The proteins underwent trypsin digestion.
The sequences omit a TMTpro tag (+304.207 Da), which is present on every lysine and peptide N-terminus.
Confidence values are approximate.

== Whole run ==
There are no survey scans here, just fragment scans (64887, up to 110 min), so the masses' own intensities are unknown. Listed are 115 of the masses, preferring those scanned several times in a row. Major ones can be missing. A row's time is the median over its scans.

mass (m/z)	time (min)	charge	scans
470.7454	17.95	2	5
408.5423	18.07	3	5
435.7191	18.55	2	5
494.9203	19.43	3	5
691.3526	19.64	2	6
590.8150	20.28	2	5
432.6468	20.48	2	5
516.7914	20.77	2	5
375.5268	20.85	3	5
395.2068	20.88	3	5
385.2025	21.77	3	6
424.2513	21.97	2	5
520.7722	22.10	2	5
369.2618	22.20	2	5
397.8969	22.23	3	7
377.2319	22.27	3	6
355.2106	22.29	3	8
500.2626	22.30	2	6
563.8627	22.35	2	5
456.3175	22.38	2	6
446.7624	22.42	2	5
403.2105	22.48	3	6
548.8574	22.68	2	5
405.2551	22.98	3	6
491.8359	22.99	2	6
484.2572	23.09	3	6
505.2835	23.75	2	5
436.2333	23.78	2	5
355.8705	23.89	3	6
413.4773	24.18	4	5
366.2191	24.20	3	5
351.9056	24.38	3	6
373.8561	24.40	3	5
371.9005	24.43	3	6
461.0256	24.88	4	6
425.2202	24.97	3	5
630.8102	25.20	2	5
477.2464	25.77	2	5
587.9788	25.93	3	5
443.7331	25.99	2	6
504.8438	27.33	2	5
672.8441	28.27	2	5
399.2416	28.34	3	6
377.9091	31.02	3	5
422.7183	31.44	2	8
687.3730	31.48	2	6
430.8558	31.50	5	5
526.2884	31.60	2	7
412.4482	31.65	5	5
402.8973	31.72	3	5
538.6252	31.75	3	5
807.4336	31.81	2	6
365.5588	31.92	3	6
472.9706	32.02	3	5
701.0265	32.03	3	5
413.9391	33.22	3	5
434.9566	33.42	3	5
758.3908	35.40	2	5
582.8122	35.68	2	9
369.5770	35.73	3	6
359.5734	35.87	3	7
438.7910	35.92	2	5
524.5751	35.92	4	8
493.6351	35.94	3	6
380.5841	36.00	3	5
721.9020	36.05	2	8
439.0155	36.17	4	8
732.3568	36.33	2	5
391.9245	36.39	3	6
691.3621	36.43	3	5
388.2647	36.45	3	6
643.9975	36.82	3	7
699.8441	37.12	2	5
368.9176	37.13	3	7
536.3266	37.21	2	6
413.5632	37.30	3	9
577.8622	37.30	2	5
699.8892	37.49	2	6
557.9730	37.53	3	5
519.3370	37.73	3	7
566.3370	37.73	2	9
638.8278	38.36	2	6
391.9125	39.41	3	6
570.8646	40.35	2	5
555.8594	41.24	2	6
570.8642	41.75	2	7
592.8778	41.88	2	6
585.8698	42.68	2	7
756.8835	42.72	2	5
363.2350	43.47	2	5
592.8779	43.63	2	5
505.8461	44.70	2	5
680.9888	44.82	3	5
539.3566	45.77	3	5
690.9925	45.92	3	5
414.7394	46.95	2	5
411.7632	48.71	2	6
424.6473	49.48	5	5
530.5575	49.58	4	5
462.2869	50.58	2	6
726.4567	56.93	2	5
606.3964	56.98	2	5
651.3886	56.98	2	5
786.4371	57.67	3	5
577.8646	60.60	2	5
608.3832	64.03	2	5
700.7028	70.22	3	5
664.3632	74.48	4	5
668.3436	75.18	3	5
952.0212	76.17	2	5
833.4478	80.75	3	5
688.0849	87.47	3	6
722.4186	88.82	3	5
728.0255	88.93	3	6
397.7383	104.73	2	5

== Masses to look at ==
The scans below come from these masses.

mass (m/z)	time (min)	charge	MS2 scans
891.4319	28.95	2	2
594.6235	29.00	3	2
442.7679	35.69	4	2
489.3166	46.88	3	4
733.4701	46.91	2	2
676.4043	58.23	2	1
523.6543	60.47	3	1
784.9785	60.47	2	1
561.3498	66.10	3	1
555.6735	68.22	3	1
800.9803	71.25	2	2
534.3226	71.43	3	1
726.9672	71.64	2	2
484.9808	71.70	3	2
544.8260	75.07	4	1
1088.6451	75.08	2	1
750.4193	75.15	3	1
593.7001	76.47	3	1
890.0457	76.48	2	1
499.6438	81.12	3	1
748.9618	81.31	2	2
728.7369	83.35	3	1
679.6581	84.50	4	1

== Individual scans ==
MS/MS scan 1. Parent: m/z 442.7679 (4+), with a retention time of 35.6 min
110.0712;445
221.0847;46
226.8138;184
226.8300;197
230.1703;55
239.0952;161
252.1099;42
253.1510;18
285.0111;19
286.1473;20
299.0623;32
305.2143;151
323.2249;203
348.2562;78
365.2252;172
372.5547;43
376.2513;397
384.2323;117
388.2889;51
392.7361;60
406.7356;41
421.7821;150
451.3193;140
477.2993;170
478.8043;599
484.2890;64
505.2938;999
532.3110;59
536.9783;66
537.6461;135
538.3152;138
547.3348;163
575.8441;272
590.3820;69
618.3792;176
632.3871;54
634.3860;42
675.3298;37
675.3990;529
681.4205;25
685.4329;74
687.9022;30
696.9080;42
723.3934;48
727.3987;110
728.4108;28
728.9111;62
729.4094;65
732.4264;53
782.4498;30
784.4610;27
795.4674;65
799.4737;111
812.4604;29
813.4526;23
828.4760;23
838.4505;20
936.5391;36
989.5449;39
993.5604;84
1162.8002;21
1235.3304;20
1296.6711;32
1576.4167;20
Rank 1: AQ[+0.9840]INIDPFLK (confidence 0.98)
What each peak is:
* 451.3193 = y1 +K
* 575.8441 = y7++
* 632.3871 = y8++ +I
* 696.9080 = y9++ +Q[+0.9840]
* 376.2513 = b1 +A
* 505.2938 = b2 +Q[+0.9840]
* 618.3792 = b3 +I
* 732.4264 = b4 +N
* 687.9022 = y9-H2O++
* 828.4760 = b5-NH3
* 348.2562 = a1
* 477.2993 = a2
* 590.3820 = a3
* 305.2143 = tag ion

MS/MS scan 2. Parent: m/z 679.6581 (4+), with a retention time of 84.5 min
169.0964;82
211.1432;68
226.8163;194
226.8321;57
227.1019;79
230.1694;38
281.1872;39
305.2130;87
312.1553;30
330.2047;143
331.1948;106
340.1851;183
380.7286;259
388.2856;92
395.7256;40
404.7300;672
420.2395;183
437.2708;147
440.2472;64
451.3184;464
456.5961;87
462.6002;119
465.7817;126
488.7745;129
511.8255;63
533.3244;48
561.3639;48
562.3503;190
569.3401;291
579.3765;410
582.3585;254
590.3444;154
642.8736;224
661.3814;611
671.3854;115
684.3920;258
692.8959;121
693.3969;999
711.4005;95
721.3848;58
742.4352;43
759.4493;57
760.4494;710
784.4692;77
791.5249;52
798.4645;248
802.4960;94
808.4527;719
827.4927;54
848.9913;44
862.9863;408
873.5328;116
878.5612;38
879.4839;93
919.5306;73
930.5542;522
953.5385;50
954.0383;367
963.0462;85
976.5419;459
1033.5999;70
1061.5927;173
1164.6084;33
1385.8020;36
Rank 1: IDGKDFTPIELSIVQK (confidence 0.98)
What each peak is:
* 451.3184 = y1 +K
* 579.3765 = y2 +Q
* 791.5249 = y4 +IV
* 878.5612 = y5 +S
* 533.3244 = b2 +ID
* 590.3444 = b3 +G
* 511.8255 = b4++ +K
* 569.3401 = b5++ +D
* 642.8736 = b6++ +F
* 693.3969 = b7++ +T
* 798.4645 = b9++ +PI
* 862.9863 = b10++ +E
* 919.5306 = b11++ +L
* 963.0462 = b12++ +S
* 561.3639 = y2-H2O
* 684.3920 = b7-H2O++
* 954.0383 = b12-H2O++
* 562.3503 = a3
* 340.1851 = internal PIE
* 305.2130 = tag ion

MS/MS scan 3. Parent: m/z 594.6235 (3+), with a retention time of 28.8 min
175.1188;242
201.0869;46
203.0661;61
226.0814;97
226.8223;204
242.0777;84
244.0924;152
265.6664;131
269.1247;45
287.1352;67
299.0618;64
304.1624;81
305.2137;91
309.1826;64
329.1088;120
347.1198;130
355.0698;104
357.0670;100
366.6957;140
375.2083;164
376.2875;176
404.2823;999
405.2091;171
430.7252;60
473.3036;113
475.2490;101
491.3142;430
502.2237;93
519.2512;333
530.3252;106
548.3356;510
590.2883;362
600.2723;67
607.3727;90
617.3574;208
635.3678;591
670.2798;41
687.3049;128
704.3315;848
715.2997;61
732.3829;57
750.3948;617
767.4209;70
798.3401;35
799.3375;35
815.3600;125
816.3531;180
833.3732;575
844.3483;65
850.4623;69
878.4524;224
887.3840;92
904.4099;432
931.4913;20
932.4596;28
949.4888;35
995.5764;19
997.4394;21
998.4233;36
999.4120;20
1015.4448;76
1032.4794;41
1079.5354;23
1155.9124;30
Rank 1: VSGSDQAENANTER (confidence 0.99)
What each peak is:
* 175.1188 = y1 +R
* 304.1624 = y2 +E
* 405.2091 = y3 +T
* 519.2512 = y4 +N
* 590.2883 = y5 +A
* 704.3315 = y6 +N
* 833.3732 = y7 +E
* 904.4099 = y8 +A
* 404.2823 = b1 +V
* 491.3142 = b2 +S
* 548.3356 = b3 +G
* 635.3678 = b4 +S
* 750.3948 = b5 +D
* 878.4524 = b6 +Q
* 949.4888 = b7 +A
* 287.1352 = y2-NH3
* 502.2237 = y4-NH3
* 687.3049 = y6-NH3
* 815.3600 = y7-H2O
* 816.3531 = y7-NH3
* 887.3840 = y8-NH3
* 1015.4448 = y9-NH3
* 473.3036 = b2-H2O
* 530.3252 = b3-H2O
* 617.3574 = b4-H2O
* 732.3829 = b5-H2O
* 932.4596 = b7-NH3
* 376.2875 = a1
* 607.3727 = a4
* 850.4623 = a6
* 201.0869 = internal AE
* 203.0661 = internal SD
* 244.0924 = internal DQ
* 347.1198 = internal SGSD
* 305.2137 = tag ion

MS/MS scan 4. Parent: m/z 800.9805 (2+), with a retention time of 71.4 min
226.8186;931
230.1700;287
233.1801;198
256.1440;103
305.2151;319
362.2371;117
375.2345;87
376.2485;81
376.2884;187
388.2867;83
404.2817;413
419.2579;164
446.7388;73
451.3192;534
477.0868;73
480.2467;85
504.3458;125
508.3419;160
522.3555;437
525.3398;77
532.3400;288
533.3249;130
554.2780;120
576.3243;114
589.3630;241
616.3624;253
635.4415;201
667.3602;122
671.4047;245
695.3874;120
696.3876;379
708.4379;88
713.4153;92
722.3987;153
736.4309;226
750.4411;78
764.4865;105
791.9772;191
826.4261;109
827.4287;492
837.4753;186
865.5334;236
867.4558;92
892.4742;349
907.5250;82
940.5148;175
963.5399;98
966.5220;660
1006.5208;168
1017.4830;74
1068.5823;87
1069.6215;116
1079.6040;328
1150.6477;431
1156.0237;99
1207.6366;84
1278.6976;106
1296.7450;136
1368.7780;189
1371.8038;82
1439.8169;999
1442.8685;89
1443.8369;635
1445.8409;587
Rank 1: GGLGFTEIAK (confidence 0.99)
What each peak is:
* 451.3192 = y1 +K
* 522.3555 = y2 +A
* 635.4415 = y3 +I
* 764.4865 = y4 +E
* 865.5334 = y5 +T
* 1069.6215 = y7 +GF
* 362.2371 = b1 +G
* 419.2579 = b2 +G
* 532.3400 = b3 +L
* 589.3630 = b4 +G
* 736.4309 = b5 +F
* 837.4753 = b6 +T
* 966.5220 = b7 +E
* 1079.6040 = b8 +I
* 1150.6477 = b9 +A
* 504.3458 = a3
* 708.4379 = a5
* 791.9772 = precursor-H2O++
* 305.2151 = tag ion
Likely interfering peptide: VEYMLQSQINPQLAGHGGR (3+), giving b2 533.3249, y6 554.2780, y7 667.3602, b3 696.3876, b4 827.4287, y9 892.4742, b5 940.5148, y10 1006.5208

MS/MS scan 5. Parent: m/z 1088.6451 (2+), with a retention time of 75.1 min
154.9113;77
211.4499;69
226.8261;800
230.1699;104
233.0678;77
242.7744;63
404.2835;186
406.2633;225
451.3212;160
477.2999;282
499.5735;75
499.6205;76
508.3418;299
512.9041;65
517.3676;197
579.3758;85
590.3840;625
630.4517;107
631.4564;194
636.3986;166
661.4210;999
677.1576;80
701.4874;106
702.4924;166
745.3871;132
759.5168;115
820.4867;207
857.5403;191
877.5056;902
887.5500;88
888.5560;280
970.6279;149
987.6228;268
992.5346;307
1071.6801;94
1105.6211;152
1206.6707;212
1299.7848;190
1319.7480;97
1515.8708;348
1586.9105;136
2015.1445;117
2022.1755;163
Rank 1: TAIAPVITIDGPSGAGK (confidence 0.99)
What each peak is:
* 451.3212 = y1 +K
* 508.3418 = y2 +G
* 579.3758 = y3 +A
* 636.3986 = y4 +G
* 820.4867 = y6 +PS
* 877.5056 = y7 +G
* 992.5346 = y8 +D
* 1105.6211 = y9 +I
* 1206.6707 = y10 +T
* 1319.7480 = y11 +I
* 1515.8708 = y13 +PV
* 1586.9105 = y14 +A
* 406.2633 = b1 +T
* 477.2999 = b2 +A
* 590.3840 = b3 +I
* 661.4210 = b4 +A
* 857.5403 = b6 +PV
* 970.6279 = b7 +I
* 1071.6801 = b8 +T
* 1299.7848 = b10 +ID

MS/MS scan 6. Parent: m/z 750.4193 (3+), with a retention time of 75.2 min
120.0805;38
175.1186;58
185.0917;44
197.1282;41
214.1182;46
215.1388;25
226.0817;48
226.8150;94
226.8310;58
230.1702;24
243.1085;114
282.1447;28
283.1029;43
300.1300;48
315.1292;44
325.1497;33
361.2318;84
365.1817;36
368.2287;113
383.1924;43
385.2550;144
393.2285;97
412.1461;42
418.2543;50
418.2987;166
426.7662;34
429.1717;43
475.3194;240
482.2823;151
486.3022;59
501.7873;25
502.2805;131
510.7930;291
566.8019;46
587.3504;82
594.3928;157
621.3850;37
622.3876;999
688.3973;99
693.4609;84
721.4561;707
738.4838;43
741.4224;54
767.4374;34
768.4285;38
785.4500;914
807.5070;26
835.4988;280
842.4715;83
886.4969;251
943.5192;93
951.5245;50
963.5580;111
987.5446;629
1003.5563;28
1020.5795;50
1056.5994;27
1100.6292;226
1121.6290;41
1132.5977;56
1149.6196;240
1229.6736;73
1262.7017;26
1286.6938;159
Rank 1: LGFVNQGEITTPTTTPIR (confidence 0.99)
What each peak is:
* 175.1186 = y1 +R
* 385.2550 = y3 +PI
* 486.3022 = y4 +T
* 587.3504 = y5 +T
* 688.3973 = y6 +T
* 785.4500 = y7 +P
* 393.2285 = y7++
* 886.4969 = y8 +T
* 987.5446 = y9 +T
* 1100.6292 = y10 +I
* 1229.6736 = y11 +E
* 1286.6938 = y12 +G
* 418.2987 = b1 +L
* 475.3194 = b2 +G
* 622.3876 = b3 +F
* 721.4561 = b4 +V
* 835.4988 = b5 +N
* 963.5580 = b6 +Q
* 1020.5795 = b7 +G
* 1149.6196 = b8 +E
* 1262.7017 = b9 +I
* 368.2287 = y3-NH3
* 767.4374 = y7-H2O
* 768.4285 = y7-NH3
* 1003.5563 = b7-NH3
* 1132.5977 = b8-NH3
* 594.3928 = a3
* 693.4609 = a4
* 807.5070 = a5
* 1121.6290 = a8
* 197.1282 = internal IT-H2O
* 214.1182 = internal VN
* 215.1388 = internal IT
* 243.1085 = internal NQ
* 300.1300 = internal NQG
* 315.1292 = internal QGE
* 429.1717 = internal NQGE
* 120.0805 = Imm-F

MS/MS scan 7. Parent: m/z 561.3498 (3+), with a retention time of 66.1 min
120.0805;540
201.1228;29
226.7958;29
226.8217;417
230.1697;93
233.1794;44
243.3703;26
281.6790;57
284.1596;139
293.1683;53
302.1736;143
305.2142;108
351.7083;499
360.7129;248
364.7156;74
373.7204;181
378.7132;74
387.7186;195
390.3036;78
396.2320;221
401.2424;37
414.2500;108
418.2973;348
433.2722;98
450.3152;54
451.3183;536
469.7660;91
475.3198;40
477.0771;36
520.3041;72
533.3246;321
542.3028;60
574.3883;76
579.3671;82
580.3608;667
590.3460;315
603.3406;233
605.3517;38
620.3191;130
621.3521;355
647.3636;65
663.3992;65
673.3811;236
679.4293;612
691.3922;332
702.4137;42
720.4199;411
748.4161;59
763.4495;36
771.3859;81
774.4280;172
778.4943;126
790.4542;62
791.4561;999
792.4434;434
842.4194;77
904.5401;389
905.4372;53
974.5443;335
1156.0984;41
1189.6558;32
Rank 1: QSTVALVVEK (confidence 0.99)
What each peak is:
* 451.3183 = y1 +K
* 580.3608 = y2 +E
* 679.4293 = y3 +V
* 778.4943 = y4 +V
* 433.2722 = b1 +Q
* 520.3041 = b2 +S
* 621.3521 = b3 +T
* 720.4199 = b4 +V
* 791.4561 = b5 +A
* 904.5401 = b6 +L
* 281.6790 = y2-H2O++
* 603.3406 = b3-H2O
* 702.4137 = b4-H2O
* 774.4280 = b5-NH3
* 201.1228 = internal TV
* 305.2142 = tag ion

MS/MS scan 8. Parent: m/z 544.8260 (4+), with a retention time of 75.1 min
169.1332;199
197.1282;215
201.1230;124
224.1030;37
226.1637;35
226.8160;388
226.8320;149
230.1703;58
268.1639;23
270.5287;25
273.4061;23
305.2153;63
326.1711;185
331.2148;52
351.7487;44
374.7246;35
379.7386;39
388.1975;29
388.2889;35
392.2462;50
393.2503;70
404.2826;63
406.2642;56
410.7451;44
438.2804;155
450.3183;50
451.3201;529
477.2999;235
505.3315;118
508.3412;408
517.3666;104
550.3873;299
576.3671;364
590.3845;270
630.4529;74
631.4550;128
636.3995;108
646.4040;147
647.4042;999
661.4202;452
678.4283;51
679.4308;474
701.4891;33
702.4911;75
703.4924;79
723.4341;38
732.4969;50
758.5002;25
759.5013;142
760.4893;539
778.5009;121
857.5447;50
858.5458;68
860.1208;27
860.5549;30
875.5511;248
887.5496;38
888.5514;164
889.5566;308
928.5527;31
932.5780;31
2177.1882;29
The same neutral mass as scan 5, in a different charge state and at about the same time. Shared peaks include that scan's b1, b2, b3, b4, b6, y1, y2 and y4.
Rank 1: TAIAPVITIDGPSGAGK (confidence 0.98)
What each peak is:
* 451.3201 = y1 +K
* 226.1637 = y1++
* 508.3412 = y2 +G
* 636.3995 = y4 +GA
* 723.4341 = y5 +S
* 410.7451 = y6++ +P
* 406.2642 = b1 +T
* 477.2999 = b2 +A
* 590.3845 = b3 +I
* 661.4202 = b4 +A
* 857.5447 = b6 +PV
* 268.1639 = internal APV
* 305.2153 = tag ion

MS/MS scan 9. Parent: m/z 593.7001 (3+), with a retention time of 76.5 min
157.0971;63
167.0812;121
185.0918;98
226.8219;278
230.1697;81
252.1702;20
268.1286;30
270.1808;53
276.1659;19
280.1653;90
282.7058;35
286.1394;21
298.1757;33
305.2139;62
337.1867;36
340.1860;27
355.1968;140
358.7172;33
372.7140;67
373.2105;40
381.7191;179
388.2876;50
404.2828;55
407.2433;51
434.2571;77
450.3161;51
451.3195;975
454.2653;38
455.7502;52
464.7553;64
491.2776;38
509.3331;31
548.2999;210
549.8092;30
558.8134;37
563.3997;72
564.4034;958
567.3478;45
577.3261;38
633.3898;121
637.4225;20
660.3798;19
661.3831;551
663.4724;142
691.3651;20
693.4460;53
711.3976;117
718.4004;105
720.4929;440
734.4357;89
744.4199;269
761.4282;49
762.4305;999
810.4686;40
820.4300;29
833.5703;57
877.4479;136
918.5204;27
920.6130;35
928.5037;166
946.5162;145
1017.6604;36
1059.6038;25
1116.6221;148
Rank 1: EGGLTPSLGVLK (confidence 0.99)
What each peak is:
* 451.3195 = y1 +K
* 564.4034 = y2 +L
* 282.7058 = y2++
* 663.4724 = y3 +V
* 720.4929 = y4 +G
* 833.5703 = y5 +L
* 920.6130 = y6 +S
* 1017.6604 = y7 +P
* 509.3331 = y7++
* 434.2571 = b1 +E
* 491.2776 = b2 +G
* 548.2999 = b3 +G
* 661.3831 = b4 +L
* 762.4305 = b5 +T
* 946.5162 = b7 +PS
* 1059.6038 = b8 +L
* 1116.6221 = b9 +G
* 744.4199 = b5-H2O
* 928.5037 = b7-H2O
* 633.3898 = a4
* 734.4357 = a5
* 918.5204 = a7
* 157.0971 = internal GV
* 167.0812 = internal PS-H2O
* 185.0918 = internal PS
* 268.1286 = internal TPS-H2O
* 270.1808 = internal LGV
* 280.1653 = internal PSL-H2O
* 286.1394 = internal TPS
* 298.1757 = internal PSL
* 355.1968 = internal PSLG
* 454.2653 = internal PSLGV
* 567.3478 = internal PSLGVL
* 305.2139 = tag ion

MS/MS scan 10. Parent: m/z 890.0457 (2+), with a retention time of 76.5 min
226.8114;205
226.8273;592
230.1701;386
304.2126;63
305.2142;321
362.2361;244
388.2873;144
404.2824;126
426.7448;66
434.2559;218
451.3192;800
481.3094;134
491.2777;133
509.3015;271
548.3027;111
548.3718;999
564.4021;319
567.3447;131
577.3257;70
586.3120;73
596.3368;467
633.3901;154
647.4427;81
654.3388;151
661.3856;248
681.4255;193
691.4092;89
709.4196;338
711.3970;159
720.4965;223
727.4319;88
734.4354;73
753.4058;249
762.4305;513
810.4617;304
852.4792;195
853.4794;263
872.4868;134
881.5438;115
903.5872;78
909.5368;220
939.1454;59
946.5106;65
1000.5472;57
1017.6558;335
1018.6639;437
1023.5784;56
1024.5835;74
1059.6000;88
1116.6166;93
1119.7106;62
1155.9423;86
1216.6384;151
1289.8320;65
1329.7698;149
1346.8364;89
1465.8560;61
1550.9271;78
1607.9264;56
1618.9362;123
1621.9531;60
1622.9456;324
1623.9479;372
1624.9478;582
The same neutral mass as scan 9, in a different charge state and at about the same time. Recurring here: that scan's b5, b7, b8, b9, y1, y2, y4 and y7.
Rank 1: EGGLTPSLGVLK (confidence 0.99)
What each peak is:
* 451.3192 = y1 +K
* 564.4021 = y2 +L
* 720.4965 = y4 +GV
* 1017.6558 = y7 +PSL
* 434.2559 = b1 +E
* 491.2777 = b2 +G
* 548.3027 = b3 +G
* 661.3856 = b4 +L
* 762.4305 = b5 +T
* 946.5106 = b7 +PS
* 1059.6000 = b8 +L
* 1116.6166 = b9 +G
* 903.5872 = y6-NH3
* 633.3901 = a4
* 734.4354 = a5
* 881.5438 = precursor-NH3++
* 305.2142 = tag ion

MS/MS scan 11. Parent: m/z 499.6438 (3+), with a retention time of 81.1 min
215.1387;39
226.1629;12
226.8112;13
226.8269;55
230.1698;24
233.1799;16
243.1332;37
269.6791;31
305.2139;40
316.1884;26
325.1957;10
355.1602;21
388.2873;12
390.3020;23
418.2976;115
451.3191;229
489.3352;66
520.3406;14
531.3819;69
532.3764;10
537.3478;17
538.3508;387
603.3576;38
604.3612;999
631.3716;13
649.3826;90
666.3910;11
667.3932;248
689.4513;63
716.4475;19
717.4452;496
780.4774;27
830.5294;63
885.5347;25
Rank 1: LADILESK (confidence 0.99)
What each peak is:
* 451.3191 = y1 +K
* 226.1629 = y1++
* 538.3508 = y2 +S
* 269.6791 = y2++
* 667.3932 = y3 +E
* 780.4774 = y4 +L
* 418.2976 = b1 +L
* 489.3352 = b2 +A
* 604.3612 = b3 +D
* 717.4452 = b4 +I
* 830.5294 = b5 +L
* 520.3406 = y2-H2O
* 649.3826 = y3-H2O
* 325.1957 = y3-H2O++
* 390.3020 = a1
* 689.4513 = a4
* 215.1387 = internal LE-CO
* 243.1332 = internal LE
* 305.2139 = tag ion

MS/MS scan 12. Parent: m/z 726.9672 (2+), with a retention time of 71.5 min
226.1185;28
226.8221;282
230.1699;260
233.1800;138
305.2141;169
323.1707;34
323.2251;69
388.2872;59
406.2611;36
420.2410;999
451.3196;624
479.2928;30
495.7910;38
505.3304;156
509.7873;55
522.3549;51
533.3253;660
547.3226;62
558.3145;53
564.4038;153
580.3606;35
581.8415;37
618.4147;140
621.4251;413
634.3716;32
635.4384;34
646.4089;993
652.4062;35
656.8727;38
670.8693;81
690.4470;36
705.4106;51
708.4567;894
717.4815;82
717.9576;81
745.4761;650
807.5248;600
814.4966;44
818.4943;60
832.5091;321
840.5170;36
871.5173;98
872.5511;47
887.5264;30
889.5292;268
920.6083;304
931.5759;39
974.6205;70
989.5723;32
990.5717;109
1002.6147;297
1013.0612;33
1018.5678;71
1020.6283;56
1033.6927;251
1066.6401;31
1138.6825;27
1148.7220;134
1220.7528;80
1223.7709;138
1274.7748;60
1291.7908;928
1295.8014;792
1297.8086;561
Rank 1: DIIVSGLK (confidence 0.99)
What each peak is:
* 451.3196 = y1 +K
* 564.4038 = y2 +L
* 621.4251 = y3 +G
* 708.4567 = y4 +S
* 807.5248 = y5 +V
* 920.6083 = y6 +I
* 1033.6927 = y7 +I
* 420.2410 = b1 +D
* 533.3253 = b2 +I
* 646.4089 = b3 +I
* 745.4761 = b4 +V
* 832.5091 = b5 +S
* 889.5292 = b6 +G
* 1002.6147 = b7 +L
* 690.4470 = y4-H2O
* 814.4966 = b5-H2O
* 871.5173 = b6-H2O
* 505.3304 = a2
* 618.4147 = a3
* 717.4815 = a4
* 974.6205 = a7
* 717.9576 = precursor-H2O++
* 305.2141 = tag ion
Likely interfering peptide: TVEAILAK (2+), giving y2 522.3549, b3 634.3716, y3 635.4384, b4 705.4106, b5 818.4943, b6 931.5759

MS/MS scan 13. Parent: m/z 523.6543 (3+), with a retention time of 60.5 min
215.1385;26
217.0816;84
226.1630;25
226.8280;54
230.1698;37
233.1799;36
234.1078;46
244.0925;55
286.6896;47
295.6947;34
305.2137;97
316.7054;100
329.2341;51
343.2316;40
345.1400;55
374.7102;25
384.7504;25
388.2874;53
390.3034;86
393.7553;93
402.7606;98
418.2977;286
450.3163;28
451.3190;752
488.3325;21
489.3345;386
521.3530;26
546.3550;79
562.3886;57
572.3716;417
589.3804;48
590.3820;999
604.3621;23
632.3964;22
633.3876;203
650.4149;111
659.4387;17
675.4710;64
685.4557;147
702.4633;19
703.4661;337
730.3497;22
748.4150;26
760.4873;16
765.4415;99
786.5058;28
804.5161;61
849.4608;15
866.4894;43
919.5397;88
Rank 1: IATITDQAK (confidence 0.99)
What each peak is:
* 451.3190 = y1 +K
* 226.1630 = y1++
* 650.4149 = y3 +QA
* 765.4415 = y4 +D
* 866.4894 = y5 +T
* 418.2977 = b1 +I
* 489.3345 = b2 +A
* 590.3820 = b3 +T
* 703.4661 = b4 +I
* 804.5161 = b5 +T
* 919.5397 = b6 +D
* 633.3876 = y3-NH3
* 748.4150 = y4-NH3
* 374.7102 = y4-NH3++
* 849.4608 = y5-NH3
* 572.3716 = b3-H2O
* 685.4557 = b4-H2O
* 786.5058 = b5-H2O
* 390.3034 = a1
* 562.3886 = a3
* 675.4710 = a4
* 215.1385 = internal TI
* 217.0816 = internal TD
* 244.0925 = internal DQ
* 345.1400 = internal TDQ
* 305.2137 = tag ion

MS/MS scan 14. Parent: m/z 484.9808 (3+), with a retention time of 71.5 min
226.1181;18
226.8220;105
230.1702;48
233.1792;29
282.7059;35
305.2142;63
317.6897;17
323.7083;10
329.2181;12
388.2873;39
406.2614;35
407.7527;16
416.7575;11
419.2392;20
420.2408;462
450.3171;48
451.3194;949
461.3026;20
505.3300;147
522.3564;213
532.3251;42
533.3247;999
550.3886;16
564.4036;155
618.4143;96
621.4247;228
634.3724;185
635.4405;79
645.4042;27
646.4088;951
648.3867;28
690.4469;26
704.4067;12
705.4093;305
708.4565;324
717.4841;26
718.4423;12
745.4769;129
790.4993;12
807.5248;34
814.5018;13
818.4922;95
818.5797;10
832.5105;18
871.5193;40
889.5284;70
Same neutral mass as scan 12, in a different charge state and at about the same time. The peaks in common include that scan's b4, b5, b6, y1, y2, y3, y4 and y5.
Rank 1: DIIVSGLK (confidence 0.99)
What each peak is:
* 451.3194 = y1 +K
* 564.4036 = y2 +L
* 282.7059 = y2++
* 621.4247 = y3 +G
* 708.4565 = y4 +S
* 807.5248 = y5 +V
* 420.2408 = b1 +D
* 533.3247 = b2 +I
* 646.4088 = b3 +I
* 745.4769 = b4 +V
* 832.5105 = b5 +S
* 889.5284 = b6 +G
* 690.4469 = y4-H2O
* 790.4993 = y5-NH3
* 814.5018 = b5-H2O
* 871.5193 = b6-H2O
* 505.3300 = a2
* 618.4143 = a3
* 717.4841 = a4
* 305.2142 = tag ion
Likely interfering peptide: TVEAILAK (3+), giving y2 522.3564, b3 634.3724, y3 635.4405, b4 705.4093, b5 818.4922

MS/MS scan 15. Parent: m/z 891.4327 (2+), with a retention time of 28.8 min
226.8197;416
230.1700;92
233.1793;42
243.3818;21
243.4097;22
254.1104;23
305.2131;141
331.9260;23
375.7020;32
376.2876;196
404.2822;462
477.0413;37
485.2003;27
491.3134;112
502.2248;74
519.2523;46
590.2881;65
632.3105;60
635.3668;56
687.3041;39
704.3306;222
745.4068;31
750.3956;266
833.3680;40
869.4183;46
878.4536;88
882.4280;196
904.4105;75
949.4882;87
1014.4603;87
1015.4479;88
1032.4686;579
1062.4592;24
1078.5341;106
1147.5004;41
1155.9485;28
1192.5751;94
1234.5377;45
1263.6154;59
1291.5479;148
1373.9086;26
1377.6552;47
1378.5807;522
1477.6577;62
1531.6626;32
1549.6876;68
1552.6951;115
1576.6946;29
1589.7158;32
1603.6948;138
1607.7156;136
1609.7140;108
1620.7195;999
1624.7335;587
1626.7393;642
Same neutral mass as scan 3, at another charge and at about the same time. Shared peaks include scan 3's b5, b6, b7, y4, y5, y6, y7 and y8.
Rank 1: VSGSDQAENANTER (confidence 0.99)
What each peak is:
* 519.2523 = y4
* 590.2881 = y5 +A
* 704.3306 = y6 +N
* 833.3680 = y7 +E
* 904.4105 = y8 +A
* 1032.4686 = y9 +Q
* 1147.5004 = y10 +D
* 1234.5377 = y11 +S
* 1291.5479 = y12 +G
* 1378.5807 = y13 +S
* 404.2822 = b1 +V
* 491.3134 = b2 +S
* 635.3668 = b4 +GS
* 750.3956 = b5 +D
* 878.4536 = b6 +Q
* 949.4882 = b7 +A
* 1078.5341 = b8 +E
* 1192.5751 = b9 +N
* 1263.6154 = b10 +A
* 1377.6552 = b11 +N
* 502.2248 = y4-NH3
* 687.3041 = y6-NH3
* 1014.4603 = y9-H2O
* 1015.4479 = y9-NH3
* 376.2876 = a1
* 882.4280 = precursor-H2O++
* 305.2131 = tag ion

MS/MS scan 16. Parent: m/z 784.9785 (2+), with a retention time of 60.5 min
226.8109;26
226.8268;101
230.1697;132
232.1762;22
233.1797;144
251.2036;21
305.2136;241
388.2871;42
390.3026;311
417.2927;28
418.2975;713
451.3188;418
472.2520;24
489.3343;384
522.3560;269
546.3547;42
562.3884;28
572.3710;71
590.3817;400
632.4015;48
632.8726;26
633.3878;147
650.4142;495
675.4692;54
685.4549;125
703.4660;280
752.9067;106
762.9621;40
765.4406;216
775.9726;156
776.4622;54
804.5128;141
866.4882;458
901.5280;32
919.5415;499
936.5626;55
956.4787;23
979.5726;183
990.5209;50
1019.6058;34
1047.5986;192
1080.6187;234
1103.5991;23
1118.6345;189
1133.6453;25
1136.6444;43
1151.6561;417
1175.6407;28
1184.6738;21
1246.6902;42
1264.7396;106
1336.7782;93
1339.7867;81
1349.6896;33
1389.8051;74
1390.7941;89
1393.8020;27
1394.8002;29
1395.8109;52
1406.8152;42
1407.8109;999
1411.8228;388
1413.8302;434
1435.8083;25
The same neutral mass as scan 13, at another charge and at about the same time. Shared peaks include that scan's b3, b4, b5, b6, y1, y3, y4 and y5.
Rank 1: IATITDQAK (confidence 0.99)
What each peak is:
* 451.3188 = y1 +K
* 522.3560 = y2 +A
* 650.4142 = y3 +Q
* 765.4406 = y4 +D
* 866.4882 = y5 +T
* 979.5726 = y6 +I
* 1080.6187 = y7 +T
* 1151.6561 = y8 +A
* 418.2975 = b1 +I
* 489.3343 = b2 +A
* 590.3817 = b3 +T
* 703.4660 = b4 +I
* 804.5128 = b5 +T
* 919.5415 = b6 +D
* 1047.5986 = b7 +Q
* 1118.6345 = b8 +A
* 632.4015 = y3-H2O
* 633.3878 = y3-NH3
* 1133.6453 = y8-H2O
* 572.3710 = b3-H2O
* 685.4549 = b4-H2O
* 901.5280 = b6-H2O
* 390.3026 = a1
* 562.3884 = a3
* 675.4692 = a4
* 1019.6058 = a7
* 775.9726 = precursor-H2O++
* 776.4622 = precursor-NH3++
* 305.2136 = tag ion

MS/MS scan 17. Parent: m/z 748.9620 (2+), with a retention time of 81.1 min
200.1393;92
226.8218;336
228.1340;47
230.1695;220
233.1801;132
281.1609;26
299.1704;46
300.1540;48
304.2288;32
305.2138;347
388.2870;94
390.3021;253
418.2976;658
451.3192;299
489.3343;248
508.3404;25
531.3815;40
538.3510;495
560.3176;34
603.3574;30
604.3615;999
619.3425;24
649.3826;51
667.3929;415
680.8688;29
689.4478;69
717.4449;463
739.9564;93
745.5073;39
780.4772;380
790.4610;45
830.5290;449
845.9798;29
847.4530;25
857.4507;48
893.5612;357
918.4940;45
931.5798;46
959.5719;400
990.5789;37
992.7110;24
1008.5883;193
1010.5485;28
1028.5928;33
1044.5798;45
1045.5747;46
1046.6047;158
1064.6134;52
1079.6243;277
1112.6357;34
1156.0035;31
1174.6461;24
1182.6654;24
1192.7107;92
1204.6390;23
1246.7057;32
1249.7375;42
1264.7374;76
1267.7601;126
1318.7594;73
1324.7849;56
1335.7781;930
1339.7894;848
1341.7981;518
The same neutral mass as scan 11, at another charge and at about the same time. Recurring here: scan 11's b2, b3, b4, b5, y1, y2, y3 and y4.
Rank 1: LADILESK (confidence 0.99)
What each peak is:
* 451.3192 = y1 +K
* 538.3510 = y2 +S
* 667.3929 = y3 +E
* 780.4772 = y4 +L
* 893.5612 = y5 +I
* 1008.5883 = y6 +D
* 1079.6243 = y7 +A
* 418.2976 = b1 +L
* 489.3343 = b2 +A
* 604.3615 = b3 +D
* 717.4449 = b4 +I
* 830.5290 = b5 +L
* 959.5719 = b6 +E
* 1046.6047 = b7 +S
* 649.3826 = y3-H2O
* 990.5789 = y6-H2O
* 1028.5928 = b7-H2O
* 390.3021 = a1
* 689.4478 = a4
* 931.5798 = a6
* 739.9564 = precursor-H2O++
* 300.1540 = internal ADI
* 305.2138 = tag ion

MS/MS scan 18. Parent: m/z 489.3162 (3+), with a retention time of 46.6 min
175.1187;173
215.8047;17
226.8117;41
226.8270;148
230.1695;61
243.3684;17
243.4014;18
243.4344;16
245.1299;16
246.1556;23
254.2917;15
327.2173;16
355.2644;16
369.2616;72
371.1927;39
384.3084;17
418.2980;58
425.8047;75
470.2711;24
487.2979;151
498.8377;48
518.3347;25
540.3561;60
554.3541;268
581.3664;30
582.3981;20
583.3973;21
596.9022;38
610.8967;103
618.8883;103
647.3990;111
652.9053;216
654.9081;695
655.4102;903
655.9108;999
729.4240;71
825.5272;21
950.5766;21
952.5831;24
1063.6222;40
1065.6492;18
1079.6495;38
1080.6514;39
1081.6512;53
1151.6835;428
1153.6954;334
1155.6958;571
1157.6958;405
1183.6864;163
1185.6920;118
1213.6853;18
Rank 1: KIEQIAR (confidence 0.60); KIEQLAR (confidence 0.25)
What each peak is, taking the likeliest candidate:
* 175.1187 = y1 +R
* 246.1556 = y2 +A
* 487.2979 = y4 +QI
* 729.4240 = y6 +IE
* 369.2616 = b1++ +K
* 425.8047 = b2++ +I
* 554.3541 = b4++ +EQ
* 610.8967 = b5++ +I
* 470.2711 = y4-NH3

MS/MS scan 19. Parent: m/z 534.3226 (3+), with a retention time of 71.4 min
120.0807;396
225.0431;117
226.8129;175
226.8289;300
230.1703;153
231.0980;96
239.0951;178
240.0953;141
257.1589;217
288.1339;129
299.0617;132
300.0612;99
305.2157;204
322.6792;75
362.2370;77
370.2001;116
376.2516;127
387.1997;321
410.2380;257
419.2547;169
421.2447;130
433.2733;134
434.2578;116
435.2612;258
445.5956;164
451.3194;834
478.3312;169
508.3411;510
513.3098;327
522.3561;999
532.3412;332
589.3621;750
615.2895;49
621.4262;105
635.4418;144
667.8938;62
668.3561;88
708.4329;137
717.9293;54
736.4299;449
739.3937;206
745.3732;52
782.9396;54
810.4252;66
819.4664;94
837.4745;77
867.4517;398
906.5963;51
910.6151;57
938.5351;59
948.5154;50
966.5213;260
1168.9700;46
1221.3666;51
The same neutral mass as scan 4, in a different charge state and at about the same time. The peaks in common include that scan's b3, b4, b5, b6, b7, y1, y2 and y3.
Rank 1: GGLGFTEIAK (confidence 0.99)
What each peak is:
* 451.3194 = y1 +K
* 522.3561 = y2 +A
* 635.4418 = y3 +I
* 433.2733 = y5++ +TE
* 362.2370 = b1 +G
* 419.2547 = b2 +G
* 532.3412 = b3 +L
* 589.3621 = b4 +G
* 736.4299 = b5 +F
* 837.4745 = b6 +T
* 966.5213 = b7 +E
* 819.4664 = b6-H2O
* 948.5154 = b7-H2O
* 708.4329 = a5
* 231.0980 = internal TE
* 120.0807 = Imm-F
* 305.2157 = tag ion

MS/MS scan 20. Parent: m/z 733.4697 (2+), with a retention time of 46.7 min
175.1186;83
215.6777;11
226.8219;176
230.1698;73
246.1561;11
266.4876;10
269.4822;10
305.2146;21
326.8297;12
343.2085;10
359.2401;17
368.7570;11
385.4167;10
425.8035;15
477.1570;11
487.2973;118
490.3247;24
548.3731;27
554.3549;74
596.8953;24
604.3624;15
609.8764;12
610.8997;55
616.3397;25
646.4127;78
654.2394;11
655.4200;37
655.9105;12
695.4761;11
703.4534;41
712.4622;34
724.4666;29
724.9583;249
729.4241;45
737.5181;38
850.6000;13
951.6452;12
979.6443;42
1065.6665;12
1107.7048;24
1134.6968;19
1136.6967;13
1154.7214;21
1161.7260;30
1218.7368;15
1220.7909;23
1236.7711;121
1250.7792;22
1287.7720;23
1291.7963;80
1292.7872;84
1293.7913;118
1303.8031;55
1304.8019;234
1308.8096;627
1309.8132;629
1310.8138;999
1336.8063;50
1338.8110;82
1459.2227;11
Rank 1: KIEQIAR (confidence 0.70); KIEQLAR (confidence 0.30)
What each peak is, taking the likeliest candidate:
* 175.1186 = y1 +R
* 246.1561 = y2 +A
* 359.2401 = y3 +I
* 487.2973 = y4 +Q
* 616.3397 = y5 +E
* 729.4241 = y6 +I
* 737.5181 = b1 +K
* 850.6000 = b2 +I
* 979.6443 = b3 +E
* 1107.7048 = b4 +Q
* 554.3549 = b4++
* 1220.7909 = b5 +I
* 610.8997 = b5++
* 646.4127 = b6++ +A
* 951.6452 = a3
* 724.4666 = precursor-H2O++
* 724.9583 = precursor-NH3++
* 305.2146 = tag ion

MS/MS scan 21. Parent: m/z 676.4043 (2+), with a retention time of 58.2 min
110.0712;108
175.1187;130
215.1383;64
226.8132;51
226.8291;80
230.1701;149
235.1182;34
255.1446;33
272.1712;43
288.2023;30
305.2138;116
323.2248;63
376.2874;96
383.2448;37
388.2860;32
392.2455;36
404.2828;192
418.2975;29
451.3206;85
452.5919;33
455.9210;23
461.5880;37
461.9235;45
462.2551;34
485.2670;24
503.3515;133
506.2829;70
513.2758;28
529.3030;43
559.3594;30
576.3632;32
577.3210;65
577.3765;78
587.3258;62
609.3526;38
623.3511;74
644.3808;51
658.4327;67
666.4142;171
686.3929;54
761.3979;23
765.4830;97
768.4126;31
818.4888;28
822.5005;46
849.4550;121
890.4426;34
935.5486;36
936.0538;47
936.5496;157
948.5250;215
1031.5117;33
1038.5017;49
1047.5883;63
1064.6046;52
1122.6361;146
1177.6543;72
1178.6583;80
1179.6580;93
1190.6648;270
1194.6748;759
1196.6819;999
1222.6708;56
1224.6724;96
Rank 1: VVYVGNQLR (confidence 0.99)
What each peak is:
* 175.1187 = y1 +R
* 288.2023 = y2 +L
* 587.3258 = y5 +GNQ
* 686.3929 = y6 +V
* 849.4550 = y7 +Y
* 948.5250 = y8 +V
* 404.2828 = b1 +V
* 503.3515 = b2 +V
* 666.4142 = b3 +Y
* 765.4830 = b4 +V
* 822.5005 = b5 +G
* 936.5496 = b6 +N
* 1064.6046 = b7 +Q
* 513.2758 = y4-NH3
* 376.2874 = a1
* 305.2138 = tag ion

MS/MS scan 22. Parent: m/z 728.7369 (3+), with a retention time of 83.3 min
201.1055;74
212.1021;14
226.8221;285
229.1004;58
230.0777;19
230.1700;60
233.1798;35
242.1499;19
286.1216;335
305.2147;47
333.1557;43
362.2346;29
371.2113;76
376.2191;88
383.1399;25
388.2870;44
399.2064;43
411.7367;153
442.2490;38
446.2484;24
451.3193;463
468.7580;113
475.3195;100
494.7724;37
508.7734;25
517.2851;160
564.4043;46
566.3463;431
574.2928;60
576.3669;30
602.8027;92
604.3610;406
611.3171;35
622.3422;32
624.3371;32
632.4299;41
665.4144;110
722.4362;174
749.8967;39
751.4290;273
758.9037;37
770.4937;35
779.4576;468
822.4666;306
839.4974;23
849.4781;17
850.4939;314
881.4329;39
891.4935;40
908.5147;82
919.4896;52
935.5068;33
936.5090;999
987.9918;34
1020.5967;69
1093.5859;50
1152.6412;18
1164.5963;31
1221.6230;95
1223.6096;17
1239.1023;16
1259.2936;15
Rank 1: GLEFANPMGIAGGVDK (confidence 0.99)
What each peak is:
* 451.3193 = y1 +K
* 566.3463 = y2 +D
* 665.4144 = y3 +V
* 722.4362 = y4 +G
* 779.4576 = y5 +G
* 850.4939 = y6 +A
* 1020.5967 = y8 +GI
* 362.2346 = b1 +G
* 475.3195 = b2 +L
* 604.3610 = b3 +E
* 751.4290 = b4 +F
* 822.4666 = b5 +A
* 936.5090 = b6 +N
* 1164.5963 = b8 +PM
* 1221.6230 = b9 +G
* 919.4896 = b6-NH3
* 576.3669 = a3
* 908.5147 = a6
* 201.1055 = internal PM-CO
* 212.1021 = internal NP
* 229.1004 = internal PM
* 242.1499 = internal GIA
* 286.1216 = internal PMG
* 333.1557 = internal FAN
* 399.2064 = internal PMGI
* 305.2147 = tag ion

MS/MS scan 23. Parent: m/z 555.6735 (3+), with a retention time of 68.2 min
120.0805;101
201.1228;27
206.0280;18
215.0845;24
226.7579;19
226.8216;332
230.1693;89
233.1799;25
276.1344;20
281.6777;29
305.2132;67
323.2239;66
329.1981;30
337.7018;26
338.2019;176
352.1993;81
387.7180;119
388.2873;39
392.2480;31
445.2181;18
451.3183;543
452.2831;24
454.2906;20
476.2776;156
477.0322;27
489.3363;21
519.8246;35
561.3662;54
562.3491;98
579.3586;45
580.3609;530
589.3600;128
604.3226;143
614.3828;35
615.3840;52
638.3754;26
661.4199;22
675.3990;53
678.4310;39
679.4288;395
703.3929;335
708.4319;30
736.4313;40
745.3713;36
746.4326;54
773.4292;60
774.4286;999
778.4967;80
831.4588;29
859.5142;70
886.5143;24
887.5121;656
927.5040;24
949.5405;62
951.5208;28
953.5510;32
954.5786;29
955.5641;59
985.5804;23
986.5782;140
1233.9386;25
Against scan 7, this peptide measures about 17.03 Da lighter. The peaks in common include scan 7's y1, y2, y3 and y4. Shifted by that mass: that scan's b3 to 604.3226, b4 to 703.3929, b5 to 774.4286, b6 to 887.5121.
Rank 1: Q[-17.0265]STVALVVEK (confidence 0.70); anything else (confidence 0.30)
What each peak is:
* 451.3183 = y1 +K
* 580.3609 = y2 +E
* 679.4288 = y3 +V
* 778.4967 = y4 +V
* 604.3226 = b3 +Q[-17.0265]ST
* 703.3929 = b4 +V
* 774.4286 = b5 +A
* 887.5121 = b6 +L
* 986.5782 = b7 +V
* 562.3491 = y2-H2O
* 281.6777 = y2-H2O++
* 661.4199 = y3-H2O
* 675.3990 = a4
* 746.4326 = a5
* 859.5142 = a6
* 201.1228 = internal TV
* 305.2132 = tag ion

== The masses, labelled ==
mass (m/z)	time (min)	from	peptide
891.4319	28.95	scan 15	VSGSDQAENANTER
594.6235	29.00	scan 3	VSGSDQAENANTER
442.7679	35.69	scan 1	AQ[+0.9840]INIDPFLK
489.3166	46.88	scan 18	KIEQIAR (I or L uncertain)
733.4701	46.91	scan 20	KIEQIAR (I or L uncertain)
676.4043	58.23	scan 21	VVYVGNQLR
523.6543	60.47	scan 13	IATITDQAK
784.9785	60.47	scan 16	IATITDQAK
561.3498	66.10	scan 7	QSTVALVVEK
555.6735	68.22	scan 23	Q[-17.0265]STVALVVEK (uncertain)
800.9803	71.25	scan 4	GGLGFTEIAK
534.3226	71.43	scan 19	GGLGFTEIAK
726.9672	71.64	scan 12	DIIVSGLK
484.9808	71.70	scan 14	DIIVSGLK
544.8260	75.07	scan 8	TAIAPVITIDGPSGAGK
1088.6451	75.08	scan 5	TAIAPVITIDGPSGAGK
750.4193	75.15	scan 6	LGFVNQGEITTPTTTPIR
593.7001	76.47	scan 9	EGGLTPSLGVLK
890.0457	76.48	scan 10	EGGLTPSLGVLK
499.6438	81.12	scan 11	LADILESK
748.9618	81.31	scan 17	LADILESK
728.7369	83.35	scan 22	GLEFANPMGIAGGVDK
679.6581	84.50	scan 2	IDGKDFTPIELSIVQK